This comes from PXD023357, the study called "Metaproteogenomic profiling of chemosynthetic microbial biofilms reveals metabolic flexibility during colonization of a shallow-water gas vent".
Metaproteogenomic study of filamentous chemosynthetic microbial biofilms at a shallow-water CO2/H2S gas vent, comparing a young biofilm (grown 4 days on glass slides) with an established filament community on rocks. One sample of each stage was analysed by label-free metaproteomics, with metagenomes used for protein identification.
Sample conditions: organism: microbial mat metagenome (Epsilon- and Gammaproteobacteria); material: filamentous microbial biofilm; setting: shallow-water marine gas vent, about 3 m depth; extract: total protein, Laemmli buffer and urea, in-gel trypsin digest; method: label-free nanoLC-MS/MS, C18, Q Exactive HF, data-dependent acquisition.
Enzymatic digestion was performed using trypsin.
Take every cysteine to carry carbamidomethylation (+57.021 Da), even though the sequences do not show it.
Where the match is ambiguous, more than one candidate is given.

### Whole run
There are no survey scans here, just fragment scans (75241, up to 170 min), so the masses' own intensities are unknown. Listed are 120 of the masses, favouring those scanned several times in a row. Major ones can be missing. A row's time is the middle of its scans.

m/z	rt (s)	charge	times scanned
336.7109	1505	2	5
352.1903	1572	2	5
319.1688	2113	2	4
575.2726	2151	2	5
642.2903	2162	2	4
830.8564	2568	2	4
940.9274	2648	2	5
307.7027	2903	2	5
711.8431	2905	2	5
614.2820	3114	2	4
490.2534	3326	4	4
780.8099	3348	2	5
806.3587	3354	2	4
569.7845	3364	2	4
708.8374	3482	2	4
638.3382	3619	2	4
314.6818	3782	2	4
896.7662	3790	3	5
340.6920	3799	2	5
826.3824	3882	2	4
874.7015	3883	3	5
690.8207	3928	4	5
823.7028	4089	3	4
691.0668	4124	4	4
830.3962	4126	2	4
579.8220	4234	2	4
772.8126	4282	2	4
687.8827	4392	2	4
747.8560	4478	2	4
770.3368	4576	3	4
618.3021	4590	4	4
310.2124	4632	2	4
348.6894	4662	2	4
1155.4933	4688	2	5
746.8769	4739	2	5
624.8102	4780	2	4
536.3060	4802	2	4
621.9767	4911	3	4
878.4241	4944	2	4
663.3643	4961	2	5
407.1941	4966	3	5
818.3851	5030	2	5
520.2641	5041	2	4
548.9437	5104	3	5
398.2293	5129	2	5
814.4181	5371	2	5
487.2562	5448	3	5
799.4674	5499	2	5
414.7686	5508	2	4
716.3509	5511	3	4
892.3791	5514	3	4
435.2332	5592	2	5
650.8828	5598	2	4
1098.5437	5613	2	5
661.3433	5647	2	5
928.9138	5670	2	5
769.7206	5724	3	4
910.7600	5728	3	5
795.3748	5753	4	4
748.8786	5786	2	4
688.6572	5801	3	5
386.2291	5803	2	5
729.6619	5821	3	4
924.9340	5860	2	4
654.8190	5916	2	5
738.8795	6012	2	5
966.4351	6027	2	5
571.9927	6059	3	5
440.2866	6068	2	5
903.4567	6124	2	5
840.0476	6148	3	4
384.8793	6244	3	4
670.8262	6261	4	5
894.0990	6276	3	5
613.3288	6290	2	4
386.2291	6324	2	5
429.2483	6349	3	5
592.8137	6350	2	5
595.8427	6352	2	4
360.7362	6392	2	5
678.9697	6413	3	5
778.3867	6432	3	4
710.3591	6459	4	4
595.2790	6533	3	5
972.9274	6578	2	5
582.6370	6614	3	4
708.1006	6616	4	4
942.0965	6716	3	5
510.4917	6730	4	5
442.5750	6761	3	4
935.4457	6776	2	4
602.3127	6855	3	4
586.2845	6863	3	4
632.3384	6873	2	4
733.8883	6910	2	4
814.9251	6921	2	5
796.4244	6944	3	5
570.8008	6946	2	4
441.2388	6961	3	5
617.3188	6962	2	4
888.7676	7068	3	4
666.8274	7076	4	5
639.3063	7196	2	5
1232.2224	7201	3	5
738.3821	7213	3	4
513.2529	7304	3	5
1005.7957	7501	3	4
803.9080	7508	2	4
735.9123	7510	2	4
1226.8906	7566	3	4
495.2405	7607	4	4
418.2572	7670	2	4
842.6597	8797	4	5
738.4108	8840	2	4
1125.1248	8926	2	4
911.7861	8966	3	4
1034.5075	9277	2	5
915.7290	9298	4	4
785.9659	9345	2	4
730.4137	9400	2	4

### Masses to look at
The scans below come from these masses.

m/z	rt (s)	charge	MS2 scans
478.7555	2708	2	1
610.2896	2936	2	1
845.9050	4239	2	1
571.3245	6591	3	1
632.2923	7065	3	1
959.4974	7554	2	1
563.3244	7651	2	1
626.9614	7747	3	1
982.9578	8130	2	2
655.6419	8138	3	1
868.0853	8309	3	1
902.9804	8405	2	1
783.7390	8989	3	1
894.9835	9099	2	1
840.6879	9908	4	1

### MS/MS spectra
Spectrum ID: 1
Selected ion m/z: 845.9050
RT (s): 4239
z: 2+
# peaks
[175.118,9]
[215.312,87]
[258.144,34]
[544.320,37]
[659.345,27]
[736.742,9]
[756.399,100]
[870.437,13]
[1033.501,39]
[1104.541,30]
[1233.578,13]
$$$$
Peak identities:
- 175.118: y1
- 544.320: y5
- 659.345: y6
- 756.399: y7
- 870.437: y8
- 1033.501: y9
- 1104.541: y10
- 1233.578: y11
Rank 1: SLDAAEAYNPDGLAQR
Estimated confidence: near certain

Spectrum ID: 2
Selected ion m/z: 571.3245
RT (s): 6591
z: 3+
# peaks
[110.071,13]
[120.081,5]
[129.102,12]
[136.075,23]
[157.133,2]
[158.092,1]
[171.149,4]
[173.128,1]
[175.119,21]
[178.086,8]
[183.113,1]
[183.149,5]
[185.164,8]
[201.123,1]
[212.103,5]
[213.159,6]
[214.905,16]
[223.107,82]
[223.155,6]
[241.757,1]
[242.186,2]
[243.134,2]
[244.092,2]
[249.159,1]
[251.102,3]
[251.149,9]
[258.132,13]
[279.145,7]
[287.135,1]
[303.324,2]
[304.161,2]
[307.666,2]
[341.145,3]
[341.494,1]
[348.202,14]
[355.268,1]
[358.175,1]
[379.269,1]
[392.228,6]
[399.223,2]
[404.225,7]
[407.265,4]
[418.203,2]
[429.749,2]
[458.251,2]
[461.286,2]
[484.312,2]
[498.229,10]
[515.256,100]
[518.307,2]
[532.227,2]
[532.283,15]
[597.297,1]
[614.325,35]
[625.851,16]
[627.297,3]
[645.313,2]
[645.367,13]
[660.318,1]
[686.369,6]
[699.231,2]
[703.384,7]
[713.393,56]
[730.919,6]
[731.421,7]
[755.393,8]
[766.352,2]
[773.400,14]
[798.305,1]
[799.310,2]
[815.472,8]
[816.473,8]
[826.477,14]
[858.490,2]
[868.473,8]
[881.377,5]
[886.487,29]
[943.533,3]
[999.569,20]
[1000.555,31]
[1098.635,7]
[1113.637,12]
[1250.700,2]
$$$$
Peak identities:
- 175.119: y1
- 304.161: y2
- 418.203: y3
- 515.256: y4
- 258.132: y4^2
- 614.325: y5
- 307.666: y5^2
- 713.393: y6
- 826.477: y7
- 242.186: b2
- 355.268: b3
- 484.312: b4
- 686.369: b6
- 773.400: b7
- 886.487: b8
- 999.569: b9
- 1098.635: b10
- 158.092: y1-NH3
- 287.135: y2-NH3
- 498.229: y4-NH3
- 597.297: y5-NH3
- 755.393: b7-H2O
- 868.473: b8-H2O
- 858.490: a8
- 173.128: internal SI-CO
- 183.113: internal SI-H2O
- 185.164: internal IV-CO
- 201.123: internal SI
- 212.103: internal PN
- 213.159: internal IV
- 243.134: internal LE
- 244.092: internal NE
- 341.145: internal PNE
Rank 1: LKLESDSIIVVPNER
Estimated confidence: near certain

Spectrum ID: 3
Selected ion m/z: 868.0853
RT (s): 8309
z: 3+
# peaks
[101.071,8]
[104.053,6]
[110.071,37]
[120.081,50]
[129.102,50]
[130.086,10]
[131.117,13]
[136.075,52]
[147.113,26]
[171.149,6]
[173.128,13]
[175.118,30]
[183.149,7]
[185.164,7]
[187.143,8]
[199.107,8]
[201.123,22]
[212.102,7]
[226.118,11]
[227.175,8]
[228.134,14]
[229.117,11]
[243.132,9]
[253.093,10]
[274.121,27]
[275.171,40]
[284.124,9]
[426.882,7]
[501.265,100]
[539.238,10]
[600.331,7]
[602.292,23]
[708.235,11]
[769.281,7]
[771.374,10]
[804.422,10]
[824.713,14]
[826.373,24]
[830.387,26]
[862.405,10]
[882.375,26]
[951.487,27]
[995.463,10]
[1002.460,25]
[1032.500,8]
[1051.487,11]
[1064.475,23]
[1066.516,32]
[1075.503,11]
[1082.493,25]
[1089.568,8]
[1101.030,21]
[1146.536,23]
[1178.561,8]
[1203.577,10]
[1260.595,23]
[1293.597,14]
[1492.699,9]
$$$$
Peak identities:
- 147.113: y1
- 275.171: y3
- 501.265: y5
- 600.331: y6
- 804.422: y8
- 951.487: y9
- 1066.516: y10
- 1203.577: y11
- 602.292: y11^2
- 1260.595: y12
- 1032.500: y19^2
- 1101.030: y20^2
- 830.387: y22^3
- 274.121: b2
- 539.238: b4
- 882.375: b7
- 995.463: b8
- 1082.493: b9
- 826.373: b14^2
- 1051.487: b18^2
- 129.102: y1-H2O
- 130.086: y1-NH3
- 201.123: y2-NH3
- 1064.475: b9-H2O
- 1178.561: b10-NH3
- 862.405: parent-NH3^3
- 229.117: internal DL
- 253.093: internal HD
- 284.124: internal PEG
- 101.071: imm(Q)
- 110.071: imm(H)
- 120.081: imm(F)
Rank 1: LCQHDLDISIFGHDFGFVPEGAK
Estimated confidence: near certain

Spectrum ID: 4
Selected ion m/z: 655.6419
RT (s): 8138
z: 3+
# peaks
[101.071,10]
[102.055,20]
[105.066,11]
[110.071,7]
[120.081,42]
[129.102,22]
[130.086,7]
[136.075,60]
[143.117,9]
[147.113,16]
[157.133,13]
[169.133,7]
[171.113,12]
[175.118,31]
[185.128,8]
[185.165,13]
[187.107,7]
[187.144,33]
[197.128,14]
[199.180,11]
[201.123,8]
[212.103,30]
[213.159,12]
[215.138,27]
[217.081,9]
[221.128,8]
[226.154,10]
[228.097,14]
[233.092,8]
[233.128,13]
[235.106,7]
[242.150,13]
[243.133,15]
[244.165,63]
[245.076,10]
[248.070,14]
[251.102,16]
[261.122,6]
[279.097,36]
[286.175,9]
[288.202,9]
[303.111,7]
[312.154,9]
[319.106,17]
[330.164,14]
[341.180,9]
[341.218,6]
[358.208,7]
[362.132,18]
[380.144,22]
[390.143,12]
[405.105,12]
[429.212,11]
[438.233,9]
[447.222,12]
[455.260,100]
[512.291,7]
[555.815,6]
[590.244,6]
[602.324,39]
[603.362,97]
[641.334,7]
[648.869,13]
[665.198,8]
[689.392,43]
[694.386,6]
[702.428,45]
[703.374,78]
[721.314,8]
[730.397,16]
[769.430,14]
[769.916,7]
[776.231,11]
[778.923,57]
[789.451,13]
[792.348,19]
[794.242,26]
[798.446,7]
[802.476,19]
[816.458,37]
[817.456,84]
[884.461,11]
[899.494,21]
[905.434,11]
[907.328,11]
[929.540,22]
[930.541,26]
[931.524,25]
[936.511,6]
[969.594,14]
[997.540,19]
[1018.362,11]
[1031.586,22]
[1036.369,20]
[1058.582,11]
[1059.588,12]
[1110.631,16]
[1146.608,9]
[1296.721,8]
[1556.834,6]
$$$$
Peak identities:
- 147.113: y1
- 244.165: y2
- 358.208: y3
- 455.260: y4
- 602.324: y5
- 703.374: y6
- 816.458: y7
- 929.540: y8
- 1058.582: y9
- 248.070: b2
- 319.106: b3
- 390.143: b4
- 665.198: b6
- 794.242: b7
- 907.328: b8
- 1036.369: b9
- 129.102: y1-H2O
- 130.086: y1-NH3
- 226.154: y2-H2O
- 341.180: y3-NH3
- 438.233: y4-NH3
- 798.446: y7-H2O
- 776.231: b7-H2O
- 1018.362: b9-H2O
- 303.111: internal CAA
- 405.105: internal CDE
- 102.055: imm(E)
- 120.081: imm(F)
- 1059.588: y9 M+1
Rank 1: SCAACDELELLTFPNPK
Estimated confidence: near certain

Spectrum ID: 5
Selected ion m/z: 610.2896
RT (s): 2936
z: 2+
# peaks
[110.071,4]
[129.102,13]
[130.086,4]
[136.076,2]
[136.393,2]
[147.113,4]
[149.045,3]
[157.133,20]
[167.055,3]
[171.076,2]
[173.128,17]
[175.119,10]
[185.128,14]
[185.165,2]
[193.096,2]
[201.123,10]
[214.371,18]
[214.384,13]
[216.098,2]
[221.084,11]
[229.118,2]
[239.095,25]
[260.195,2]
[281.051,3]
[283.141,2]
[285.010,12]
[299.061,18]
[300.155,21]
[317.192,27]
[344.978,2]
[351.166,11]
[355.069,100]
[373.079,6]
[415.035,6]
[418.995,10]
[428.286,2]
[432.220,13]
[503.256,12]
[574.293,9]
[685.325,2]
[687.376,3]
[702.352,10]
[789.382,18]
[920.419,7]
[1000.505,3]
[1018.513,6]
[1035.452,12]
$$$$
Peak identities:
- 175.119: y1
- 317.192: y3
- 432.220: y4
- 503.256: y5
- 574.293: y6
- 702.352: y7
- 789.382: y8
- 920.419: y9
- 1035.452: y10
- 185.128: b2
- 300.155: b3
- 685.325: y7-NH3
- 157.133: a2
Rank 1: ALDMSQAAN[Deamidated]AAR
Estimated confidence: near certain

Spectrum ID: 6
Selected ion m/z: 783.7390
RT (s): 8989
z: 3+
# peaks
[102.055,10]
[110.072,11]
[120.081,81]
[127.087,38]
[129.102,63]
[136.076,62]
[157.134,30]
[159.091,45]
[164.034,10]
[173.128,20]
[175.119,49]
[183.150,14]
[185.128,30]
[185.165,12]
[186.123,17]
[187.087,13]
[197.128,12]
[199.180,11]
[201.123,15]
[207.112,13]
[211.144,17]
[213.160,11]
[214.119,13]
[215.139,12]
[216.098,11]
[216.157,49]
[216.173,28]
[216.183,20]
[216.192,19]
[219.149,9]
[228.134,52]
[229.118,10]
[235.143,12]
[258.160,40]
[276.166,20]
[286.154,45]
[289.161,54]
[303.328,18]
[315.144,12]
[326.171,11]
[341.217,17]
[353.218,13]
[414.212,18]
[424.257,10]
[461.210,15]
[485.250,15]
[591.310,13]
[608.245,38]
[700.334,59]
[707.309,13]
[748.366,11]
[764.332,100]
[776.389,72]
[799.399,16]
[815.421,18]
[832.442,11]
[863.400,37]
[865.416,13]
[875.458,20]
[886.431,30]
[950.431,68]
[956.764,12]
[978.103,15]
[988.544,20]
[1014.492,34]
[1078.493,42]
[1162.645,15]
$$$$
Peak identities:
- 175.119: y1
- 289.161: y2
- 461.210: y4
- 608.245: y5
- 707.309: y6
- 764.332: y7
- 863.400: y8
- 950.431: y9
- 1078.493: y10
- 286.154: b2
- 414.212: b3
- 485.250: b4
- 832.442: b7
- 700.334: y7-CH4SO
- 799.399: y8-CH4SO
- 886.431: y9-CH4SO
- 1014.492: y10-CH4SO
- 258.160: a2
- 341.217: internal LLN
- 120.081: imm(F)
- 159.091: imm(W)
Rank 1: VWQAFTVLLNVQSVGVM[Oxidation]GDNR
Estimated confidence: near certain

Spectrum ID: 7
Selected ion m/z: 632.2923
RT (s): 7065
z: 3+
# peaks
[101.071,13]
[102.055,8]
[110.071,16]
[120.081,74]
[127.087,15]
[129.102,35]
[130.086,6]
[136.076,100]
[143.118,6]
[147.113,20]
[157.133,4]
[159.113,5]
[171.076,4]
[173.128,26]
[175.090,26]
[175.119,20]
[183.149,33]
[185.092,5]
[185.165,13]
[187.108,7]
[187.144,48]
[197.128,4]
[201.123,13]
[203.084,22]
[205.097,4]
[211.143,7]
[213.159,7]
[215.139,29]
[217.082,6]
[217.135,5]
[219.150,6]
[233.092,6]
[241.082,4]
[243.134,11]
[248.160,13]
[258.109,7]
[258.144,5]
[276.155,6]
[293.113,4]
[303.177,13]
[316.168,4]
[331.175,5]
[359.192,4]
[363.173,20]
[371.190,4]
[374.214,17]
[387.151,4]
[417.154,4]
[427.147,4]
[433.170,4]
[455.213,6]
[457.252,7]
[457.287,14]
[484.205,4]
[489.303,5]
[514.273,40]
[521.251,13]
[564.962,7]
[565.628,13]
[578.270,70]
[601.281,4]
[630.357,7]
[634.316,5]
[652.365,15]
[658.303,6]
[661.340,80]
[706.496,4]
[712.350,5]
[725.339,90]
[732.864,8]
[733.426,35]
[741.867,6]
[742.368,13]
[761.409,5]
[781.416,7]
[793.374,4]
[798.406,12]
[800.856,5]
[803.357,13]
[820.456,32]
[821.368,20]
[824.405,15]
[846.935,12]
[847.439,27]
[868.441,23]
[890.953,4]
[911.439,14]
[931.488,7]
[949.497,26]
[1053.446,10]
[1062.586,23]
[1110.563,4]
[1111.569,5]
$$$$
Peak identities:
- 175.119: y1
- 303.177: y3
- 374.214: y4
- 521.251: y5
- 578.270: y6
- 725.339: y7
- 363.173: y7^2
- 824.405: y8
- 911.439: y9
- 215.139: b2
- 601.281: b5
- 658.303: b6
- 821.368: b7
- 457.252: y5-CH4SO
- 514.273: y6-CH4SO
- 661.340: y7-CH4SO
- 331.175: y7-CH4SO^2
- 847.439: y9-CH4SO
- 197.128: b2-H2O
- 455.213: b4-NH3
- 803.357: b7-H2O
- 1053.446: b9-H2O
- 187.144: a2
- 793.374: a7
- 159.113: internal SV-CO
- 187.108: internal SV
- 205.097: internal FG
- 258.109: internal QE
- 371.190: internal LQE
- 387.151: internal QEE
- 101.071: imm(Q)
- 102.055: imm(E)
- 120.081: imm(F)
- 136.076: imm(Y)
Rank 1: TLQEEGYYSVFGM[Oxidation]AGAR
Estimated confidence: near certain

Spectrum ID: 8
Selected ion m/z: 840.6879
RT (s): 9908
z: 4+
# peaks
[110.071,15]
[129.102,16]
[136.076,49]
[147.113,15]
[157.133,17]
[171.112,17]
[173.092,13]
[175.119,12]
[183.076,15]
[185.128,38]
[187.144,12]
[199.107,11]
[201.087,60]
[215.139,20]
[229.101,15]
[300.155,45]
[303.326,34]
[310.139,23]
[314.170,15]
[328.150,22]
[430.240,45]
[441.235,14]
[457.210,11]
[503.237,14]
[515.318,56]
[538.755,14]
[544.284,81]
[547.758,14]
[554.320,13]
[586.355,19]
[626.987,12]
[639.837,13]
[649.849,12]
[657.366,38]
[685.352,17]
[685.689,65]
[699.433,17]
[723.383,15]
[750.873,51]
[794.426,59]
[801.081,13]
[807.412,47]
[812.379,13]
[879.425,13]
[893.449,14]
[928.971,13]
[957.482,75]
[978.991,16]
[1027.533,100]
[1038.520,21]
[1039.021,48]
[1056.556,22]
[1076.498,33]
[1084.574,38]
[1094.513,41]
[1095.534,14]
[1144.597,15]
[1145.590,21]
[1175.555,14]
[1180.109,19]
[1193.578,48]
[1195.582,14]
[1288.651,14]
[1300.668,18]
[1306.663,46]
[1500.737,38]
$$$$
Peak identities:
- 175.119: y1
- 430.240: y4
- 544.284: y5
- 657.366: y6
- 794.426: y7
- 957.482: y8
- 649.849: y11^2
- 1500.737: y13
- 750.873: y13^2
- 201.087: b2
- 300.155: b3
- 1144.597: b21^2
- 183.076: b2-H2O
- 173.092: a2
- 314.170: internal AEL
- 110.071: imm(H)
- 136.076: imm(Y)
Rank 1: EAVM[Oxidation]TEVIKAVIPAELFSDDIIYHINPTGR picked at isotope +2
Estimated confidence: likely
Also possible: EAVMTEVIKAVIP[Oxidation]AELFSDDIIYHINPTGR picked at isotope +2, long shot

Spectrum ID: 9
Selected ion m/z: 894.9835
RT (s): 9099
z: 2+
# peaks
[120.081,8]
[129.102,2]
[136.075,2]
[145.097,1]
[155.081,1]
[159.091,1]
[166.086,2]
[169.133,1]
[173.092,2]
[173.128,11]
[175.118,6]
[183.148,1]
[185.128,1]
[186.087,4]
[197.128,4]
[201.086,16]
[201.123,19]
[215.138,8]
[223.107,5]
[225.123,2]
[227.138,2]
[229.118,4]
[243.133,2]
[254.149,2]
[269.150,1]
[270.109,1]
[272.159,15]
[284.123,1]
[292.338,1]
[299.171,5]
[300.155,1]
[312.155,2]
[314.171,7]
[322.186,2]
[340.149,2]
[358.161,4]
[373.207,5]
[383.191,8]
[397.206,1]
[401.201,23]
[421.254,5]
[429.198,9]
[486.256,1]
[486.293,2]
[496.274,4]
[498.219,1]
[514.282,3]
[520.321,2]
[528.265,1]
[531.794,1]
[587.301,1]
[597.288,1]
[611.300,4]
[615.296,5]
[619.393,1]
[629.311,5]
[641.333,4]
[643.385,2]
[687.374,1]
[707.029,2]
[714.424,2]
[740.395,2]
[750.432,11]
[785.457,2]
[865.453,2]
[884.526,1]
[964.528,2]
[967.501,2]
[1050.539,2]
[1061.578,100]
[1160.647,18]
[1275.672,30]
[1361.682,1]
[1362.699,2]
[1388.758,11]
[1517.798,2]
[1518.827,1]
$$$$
Peak identities:
- 175.118: y1
- 322.186: y2
- 421.254: y3
- 520.321: y4
- 619.393: y5
- 750.432: y6
- 865.453: y7
- 964.528: y8
- 1061.578: y9
- 1160.647: y10
- 1275.672: y11
- 1388.758: y12
- 1517.798: y13
- 201.123: b2
- 272.159: b3
- 401.201: b4
- 514.282: b5
- 629.311: b6
- 254.149: b3-H2O
- 383.191: b4-H2O
- 496.274: b5-H2O
- 611.300: b6-H2O
- 173.128: a2
- 373.207: a4
- 486.293: a5
- 169.133: internal VP-CO
- 173.092: internal AE-CO
- 185.128: internal LA
- 197.128: internal VP
- 201.086: internal AE
- 215.138: internal EI-CO
- 225.123: internal EI-H2O
- 229.118: internal ID
- 243.133: internal EI
- 312.155: internal DVP
- 314.171: internal LAE
- 340.149: internal EID-H2O
- 358.161: internal EID
- 429.198: internal AEID
- 641.333: internal PVDMVV
- 120.081: imm(F)
Rank 1: SLAEIDVPVDMVVVFR
Estimated confidence: near certain

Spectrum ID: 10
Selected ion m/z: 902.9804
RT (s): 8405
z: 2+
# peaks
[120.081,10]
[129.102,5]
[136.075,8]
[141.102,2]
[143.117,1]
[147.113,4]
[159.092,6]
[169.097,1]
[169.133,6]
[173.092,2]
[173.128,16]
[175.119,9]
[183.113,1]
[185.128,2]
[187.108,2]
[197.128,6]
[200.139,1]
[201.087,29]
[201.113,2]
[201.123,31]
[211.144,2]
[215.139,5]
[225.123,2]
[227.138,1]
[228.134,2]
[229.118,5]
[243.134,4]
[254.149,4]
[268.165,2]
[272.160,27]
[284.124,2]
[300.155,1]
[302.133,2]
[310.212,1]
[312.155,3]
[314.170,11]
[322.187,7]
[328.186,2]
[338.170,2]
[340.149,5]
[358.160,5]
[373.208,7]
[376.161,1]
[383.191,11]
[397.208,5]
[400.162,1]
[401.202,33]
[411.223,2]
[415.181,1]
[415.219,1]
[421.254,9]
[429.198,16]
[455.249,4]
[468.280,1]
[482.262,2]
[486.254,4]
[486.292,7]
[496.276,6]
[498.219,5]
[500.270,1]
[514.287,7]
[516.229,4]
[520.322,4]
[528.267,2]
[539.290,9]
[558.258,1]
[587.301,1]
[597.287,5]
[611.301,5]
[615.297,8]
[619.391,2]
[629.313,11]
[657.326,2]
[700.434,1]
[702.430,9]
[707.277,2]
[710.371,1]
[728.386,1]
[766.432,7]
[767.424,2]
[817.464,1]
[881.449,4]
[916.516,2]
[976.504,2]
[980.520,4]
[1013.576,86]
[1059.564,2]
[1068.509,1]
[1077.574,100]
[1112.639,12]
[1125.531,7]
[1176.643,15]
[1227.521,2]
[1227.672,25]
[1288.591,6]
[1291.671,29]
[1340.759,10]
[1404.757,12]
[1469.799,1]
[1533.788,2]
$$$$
Against scan 9, this peptide measures about 15.99 Da heavier. The peaks in common include that scan's b4, b5, b6, y1, y2, y3, y4 and y5. Shifted by that mass: that scan's y6 to 766.432, y7 to 881.449, y8 to 980.520, y9 to 1077.574, y10 to 1176.643.
Peak identities:
- 175.119: y1
- 322.187: y2
- 421.254: y3
- 520.322: y4
- 619.391: y5
- 766.432: y6
- 881.449: y7
- 980.520: y8
- 1077.574: y9
- 539.290: y9^2
- 1176.643: y10
- 1291.671: y11
- 1404.757: y12
- 1533.788: y13
- 201.123: b2
- 272.160: b3
- 401.202: b4
- 514.287: b5
- 629.313: b6
- 728.386: b7
- 702.430: y6-CH4SO
- 1013.576: y9-CH4SO
- 1059.564: y9-H2O
- 1112.639: y10-CH4SO
- 1227.672: y11-CH4SO
- 1340.759: y12-CH4SO
- 1469.799: y13-CH4SO
- 183.113: b2-H2O
- 254.149: b3-H2O
- 383.191: b4-H2O
- 496.276: b5-H2O
- 611.301: b6-H2O
- 710.371: b7-H2O
- 173.128: a2
- 373.208: a4
- 486.292: a5
- 169.133: internal VP-CO
- 173.092: internal AE-CO
- 185.128: internal LA
- 197.128: internal VP
- 201.087: internal AE
- 215.139: internal EI-CO
- 225.123: internal EI-H2O
- 229.118: internal ID
- 243.134: internal EI
- 312.155: internal DVP
- 314.170: internal LAE
- 328.186: internal IDV
- 340.149: internal EID-H2O
- 358.160: internal EID
- 411.223: internal DVPV
- 429.198: internal AEID
- 558.258: internal PVDM[Oxidation]V
- 657.326: internal PVDM[Oxidation]VV
- 120.081: imm(F)
Rank 1: SLAEIDVPVDM[Oxidation]VVVFR
Estimated confidence: near certain

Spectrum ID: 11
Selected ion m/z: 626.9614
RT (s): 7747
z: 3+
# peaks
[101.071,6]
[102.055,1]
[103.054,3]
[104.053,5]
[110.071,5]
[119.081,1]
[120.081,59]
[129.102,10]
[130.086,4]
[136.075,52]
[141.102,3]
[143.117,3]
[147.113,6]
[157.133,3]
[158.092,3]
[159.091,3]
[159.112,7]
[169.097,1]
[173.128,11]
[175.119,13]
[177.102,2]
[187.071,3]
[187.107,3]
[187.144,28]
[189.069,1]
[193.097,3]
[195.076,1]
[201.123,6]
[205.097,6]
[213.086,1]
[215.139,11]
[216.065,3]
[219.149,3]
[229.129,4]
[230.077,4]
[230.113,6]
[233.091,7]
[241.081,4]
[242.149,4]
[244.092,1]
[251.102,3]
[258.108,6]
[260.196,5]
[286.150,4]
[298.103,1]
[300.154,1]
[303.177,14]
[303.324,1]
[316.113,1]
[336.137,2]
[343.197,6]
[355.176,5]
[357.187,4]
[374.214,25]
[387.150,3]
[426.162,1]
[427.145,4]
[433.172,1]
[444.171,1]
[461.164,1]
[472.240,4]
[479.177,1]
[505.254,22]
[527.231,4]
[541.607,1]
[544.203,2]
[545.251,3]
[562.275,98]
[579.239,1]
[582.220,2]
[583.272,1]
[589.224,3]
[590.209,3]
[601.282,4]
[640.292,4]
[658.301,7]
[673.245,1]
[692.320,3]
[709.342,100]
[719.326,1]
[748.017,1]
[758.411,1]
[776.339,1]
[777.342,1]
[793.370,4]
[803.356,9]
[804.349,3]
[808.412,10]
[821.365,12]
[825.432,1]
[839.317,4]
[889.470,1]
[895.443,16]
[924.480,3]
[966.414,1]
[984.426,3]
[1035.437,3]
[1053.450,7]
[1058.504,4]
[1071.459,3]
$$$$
Relative to scan 7, this peptide measures about 15.99 Da lighter. Recurring here: scan 7's b2, b5, b6, b7, y1, y3 and y4. Moved by the same mass, divided by the ion's charge: that scan's y5 to 505.254, y6 to 562.275, y7 to 709.342, y7^2 to 355.176, y8 to 808.412.
Peak identities:
- 175.119: y1
- 303.177: y3
- 374.214: y4
- 505.254: y5
- 562.275: y6
- 709.342: y7
- 355.176: y7^2
- 808.412: y8
- 895.443: y9
- 1058.504: y10
- 215.139: b2
- 343.197: b3
- 472.240: b4
- 601.282: b5
- 658.301: b6
- 821.365: b7
- 984.426: b8
- 1071.459: b9
- 158.092: y1-NH3
- 229.129: y2-NH3
- 286.150: y3-NH3
- 357.187: y4-NH3
- 545.251: y6-NH3
- 692.320: y7-NH3
- 583.272: b5-H2O
- 640.292: b6-H2O
- 803.356: b7-H2O
- 966.414: b8-H2O
- 1053.450: b9-H2O
- 187.144: a2
- 793.370: a7
- 159.112: internal SV-CO
- 169.097: internal SV-H2O
- 177.102: internal FG-CO
- 187.071: internal EG
- 187.107: internal SV
- 189.069: internal GM
- 205.097: internal FG
- 230.113: internal QE-CO
- 233.091: internal YS-H2O
- 242.149: internal LQ
- 251.102: internal YS
- 258.108: internal QE
- 298.103: internal EEG-H2O
- 316.113: internal EEG
- 336.137: internal FGM
- 387.150: internal QEE
- 444.171: internal QEEG
- 479.177: internal EEGY
- 101.071: imm(Q)
- 102.055: imm(E)
- 104.053: imm(M)
- 120.081: imm(F)
- 136.075: imm(Y)
Rank 1: TLQEEGYYSVFGMAGAR
Estimated confidence: near certain

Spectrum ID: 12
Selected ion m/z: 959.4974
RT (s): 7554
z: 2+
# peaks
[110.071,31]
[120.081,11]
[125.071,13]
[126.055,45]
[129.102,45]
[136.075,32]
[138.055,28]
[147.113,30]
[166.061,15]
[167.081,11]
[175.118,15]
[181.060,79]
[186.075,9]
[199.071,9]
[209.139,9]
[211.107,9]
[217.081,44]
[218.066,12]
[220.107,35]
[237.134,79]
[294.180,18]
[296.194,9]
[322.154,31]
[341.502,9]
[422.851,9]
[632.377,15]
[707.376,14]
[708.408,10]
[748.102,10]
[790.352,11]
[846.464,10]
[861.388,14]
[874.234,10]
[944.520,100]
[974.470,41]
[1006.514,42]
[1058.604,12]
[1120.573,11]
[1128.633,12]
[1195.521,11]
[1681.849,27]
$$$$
Peak identities:
- 147.113: y1
- 294.180: y2
- 632.377: y5
- 944.520: y8
- 1128.633: y10
- 1681.849: y15
- 237.134: b2
- 790.352: b7
- 861.388: b8
- 974.470: b9
- 129.102: y1-H2O
- 209.139: a2
- 110.071: imm(H)
- 120.081: imm(F)
- 136.075: imm(Y)
Rank 1: VHGGEFYALPQSPQLFK
Estimated confidence: very likely

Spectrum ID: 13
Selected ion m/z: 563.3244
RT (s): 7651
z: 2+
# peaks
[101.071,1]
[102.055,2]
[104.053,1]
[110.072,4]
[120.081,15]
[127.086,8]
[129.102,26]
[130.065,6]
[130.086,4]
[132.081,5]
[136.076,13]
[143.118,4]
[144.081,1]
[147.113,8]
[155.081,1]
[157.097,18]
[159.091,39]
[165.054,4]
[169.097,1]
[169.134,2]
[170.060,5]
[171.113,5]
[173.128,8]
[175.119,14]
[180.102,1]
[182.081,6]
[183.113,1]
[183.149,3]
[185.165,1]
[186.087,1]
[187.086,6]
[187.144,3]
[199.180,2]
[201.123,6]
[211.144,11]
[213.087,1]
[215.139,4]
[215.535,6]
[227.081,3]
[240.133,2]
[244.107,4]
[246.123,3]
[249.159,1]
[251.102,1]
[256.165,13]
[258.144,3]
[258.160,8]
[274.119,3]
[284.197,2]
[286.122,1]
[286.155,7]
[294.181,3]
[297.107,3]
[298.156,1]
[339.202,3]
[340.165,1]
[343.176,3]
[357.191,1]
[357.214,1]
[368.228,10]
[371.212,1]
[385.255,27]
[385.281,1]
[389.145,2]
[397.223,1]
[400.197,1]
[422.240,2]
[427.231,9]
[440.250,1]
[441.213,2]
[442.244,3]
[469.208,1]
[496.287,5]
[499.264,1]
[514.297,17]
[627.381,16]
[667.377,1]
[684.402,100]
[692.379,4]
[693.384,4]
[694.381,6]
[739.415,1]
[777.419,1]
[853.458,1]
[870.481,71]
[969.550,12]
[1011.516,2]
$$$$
Peak identities:
- 175.119: y1
- 385.255: y3
- 514.297: y4
- 627.381: y5
- 684.402: y6
- 870.481: y7
- 969.550: y8
- 157.097: b2
- 256.165: b3
- 442.244: b4
- 499.264: b5
- 368.228: y3-NH3
- 496.287: y4-H2O
- 667.377: y6-NH3
- 853.458: y7-NH3
- 427.231: y7-NH3^2
- 129.102: a2
- 143.118: internal GI-CO
- 171.113: internal GI
- 183.149: internal PL-CO
- 211.144: internal PL
- 244.107: internal WG
- 258.160: internal VW-CO
- 286.155: internal VW
- 343.176: internal VWG
- 357.191: internal WGI
- 102.055: imm(E)
- 159.091: imm(W)
Rank 1: GVVWGIEPLR
Estimated confidence: near certain

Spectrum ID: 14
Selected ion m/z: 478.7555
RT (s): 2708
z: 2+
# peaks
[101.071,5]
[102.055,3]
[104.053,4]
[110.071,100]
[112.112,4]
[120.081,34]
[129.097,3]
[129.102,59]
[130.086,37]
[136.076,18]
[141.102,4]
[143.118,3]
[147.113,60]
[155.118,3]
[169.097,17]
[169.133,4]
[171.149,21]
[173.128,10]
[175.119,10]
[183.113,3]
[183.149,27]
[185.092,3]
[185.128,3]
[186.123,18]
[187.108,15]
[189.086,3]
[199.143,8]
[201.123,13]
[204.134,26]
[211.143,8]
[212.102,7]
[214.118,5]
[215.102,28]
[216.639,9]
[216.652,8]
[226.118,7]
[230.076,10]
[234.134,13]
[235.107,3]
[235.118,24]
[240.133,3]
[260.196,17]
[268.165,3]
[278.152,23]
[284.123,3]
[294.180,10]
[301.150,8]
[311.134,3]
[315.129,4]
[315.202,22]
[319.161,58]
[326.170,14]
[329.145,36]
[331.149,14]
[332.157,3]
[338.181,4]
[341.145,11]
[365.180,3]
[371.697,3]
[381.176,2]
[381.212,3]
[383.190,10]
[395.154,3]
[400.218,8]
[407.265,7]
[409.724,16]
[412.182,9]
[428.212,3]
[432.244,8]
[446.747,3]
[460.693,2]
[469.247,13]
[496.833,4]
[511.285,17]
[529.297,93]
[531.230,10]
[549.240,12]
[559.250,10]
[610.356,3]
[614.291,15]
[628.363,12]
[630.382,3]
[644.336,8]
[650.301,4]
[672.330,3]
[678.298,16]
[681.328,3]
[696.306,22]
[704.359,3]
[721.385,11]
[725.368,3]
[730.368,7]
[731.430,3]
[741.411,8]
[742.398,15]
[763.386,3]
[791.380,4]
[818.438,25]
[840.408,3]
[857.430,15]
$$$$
Peak identities:
- 147.113: y1
- 432.244: y4
- 529.297: y5
- 628.363: y6
- 857.430: y8
- 215.102: b2
- 329.145: b3
- 428.212: b4
- 129.102: y1-H2O
- 130.086: y1-NH3
- 511.285: y5-H2O
- 610.356: y6-H2O
- 840.408: y8-NH3
- 311.134: b3-H2O
- 187.108: a2
- 301.150: a3
- 400.218: a4
- 383.190: internal PGVE
- 102.055: imm(E)
Rank 1: VDNVPGVEK
Estimated confidence: near certain

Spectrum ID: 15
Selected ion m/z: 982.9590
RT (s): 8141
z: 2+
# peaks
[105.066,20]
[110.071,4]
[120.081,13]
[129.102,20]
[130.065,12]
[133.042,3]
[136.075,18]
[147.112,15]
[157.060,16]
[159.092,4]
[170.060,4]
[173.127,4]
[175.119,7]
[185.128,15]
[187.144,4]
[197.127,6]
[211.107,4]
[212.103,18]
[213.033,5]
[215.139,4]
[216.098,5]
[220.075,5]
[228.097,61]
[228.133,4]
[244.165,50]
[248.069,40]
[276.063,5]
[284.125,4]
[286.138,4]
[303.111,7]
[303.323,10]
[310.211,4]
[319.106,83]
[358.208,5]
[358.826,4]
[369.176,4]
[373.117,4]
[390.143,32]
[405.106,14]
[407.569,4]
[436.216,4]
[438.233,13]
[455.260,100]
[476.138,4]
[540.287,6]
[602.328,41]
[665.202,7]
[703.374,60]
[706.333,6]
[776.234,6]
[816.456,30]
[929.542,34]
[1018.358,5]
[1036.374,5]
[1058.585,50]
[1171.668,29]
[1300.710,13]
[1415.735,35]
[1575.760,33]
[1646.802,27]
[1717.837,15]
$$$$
The same neutral mass as scan 4, in a different charge state and at about the same time. The peaks in common include that scan's y2, y3, y4, y5, y6, y7, y8 and y9.
Peak identities:
- 147.112: y1
- 244.165: y2
- 358.208: y3
- 455.260: y4
- 602.328: y5
- 703.374: y6
- 816.456: y7
- 929.542: y8
- 1058.585: y9
- 1171.668: y10
- 1300.710: y11
- 1415.735: y12
- 1575.760: y13
- 1646.802: y14
- 1717.837: y15
- 248.069: b2
- 319.106: b3
- 390.143: b4
- 665.202: b6
- 1036.374: b9
- 129.102: y1-H2O
- 438.233: y4-NH3
- 776.234: b7-H2O
- 1018.358: b9-H2O
- 220.075: a2
- 187.144: internal LT-CO
- 197.127: internal LT-H2O
- 212.103: internal PN
- 215.139: internal LT
- 276.063: internal CD
- 303.111: internal CAA
- 405.106: internal CDE
- 120.081: imm(F)
- 133.042: imm(C(cam))
Rank 1: SCAACDELELLTFPNPK
Estimated confidence: near certain

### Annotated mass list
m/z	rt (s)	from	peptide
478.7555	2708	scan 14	VDNVPGVEK
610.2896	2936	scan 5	ALDMSQAAN[Deamidated]AAR
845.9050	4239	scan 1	SLDAAEAYNPDGLAQR
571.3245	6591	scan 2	LKLESDSIIVVPNER
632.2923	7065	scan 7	TLQEEGYYSVFGM[Oxidation]AGAR
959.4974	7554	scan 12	VHGGEFYALPQSPQLFK
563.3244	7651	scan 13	GVVWGIEPLR
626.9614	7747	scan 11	TLQEEGYYSVFGMAGAR
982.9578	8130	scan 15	SCAACDELELLTFPNPK
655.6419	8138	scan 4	SCAACDELELLTFPNPK
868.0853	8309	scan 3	LCQHDLDISIFGHDFGFVPEGAK
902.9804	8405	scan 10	SLAEIDVPVDM[Oxidation]VVVFR
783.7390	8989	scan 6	VWQAFTVLLNVQSVGVM[Oxidation]GDNR
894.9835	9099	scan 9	SLAEIDVPVDMVVVFR
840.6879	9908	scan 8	EAVM[Oxidation]TEVIKAVIPAELFSDDIIYHINPTGR picked at isotope +2 (site uncertain)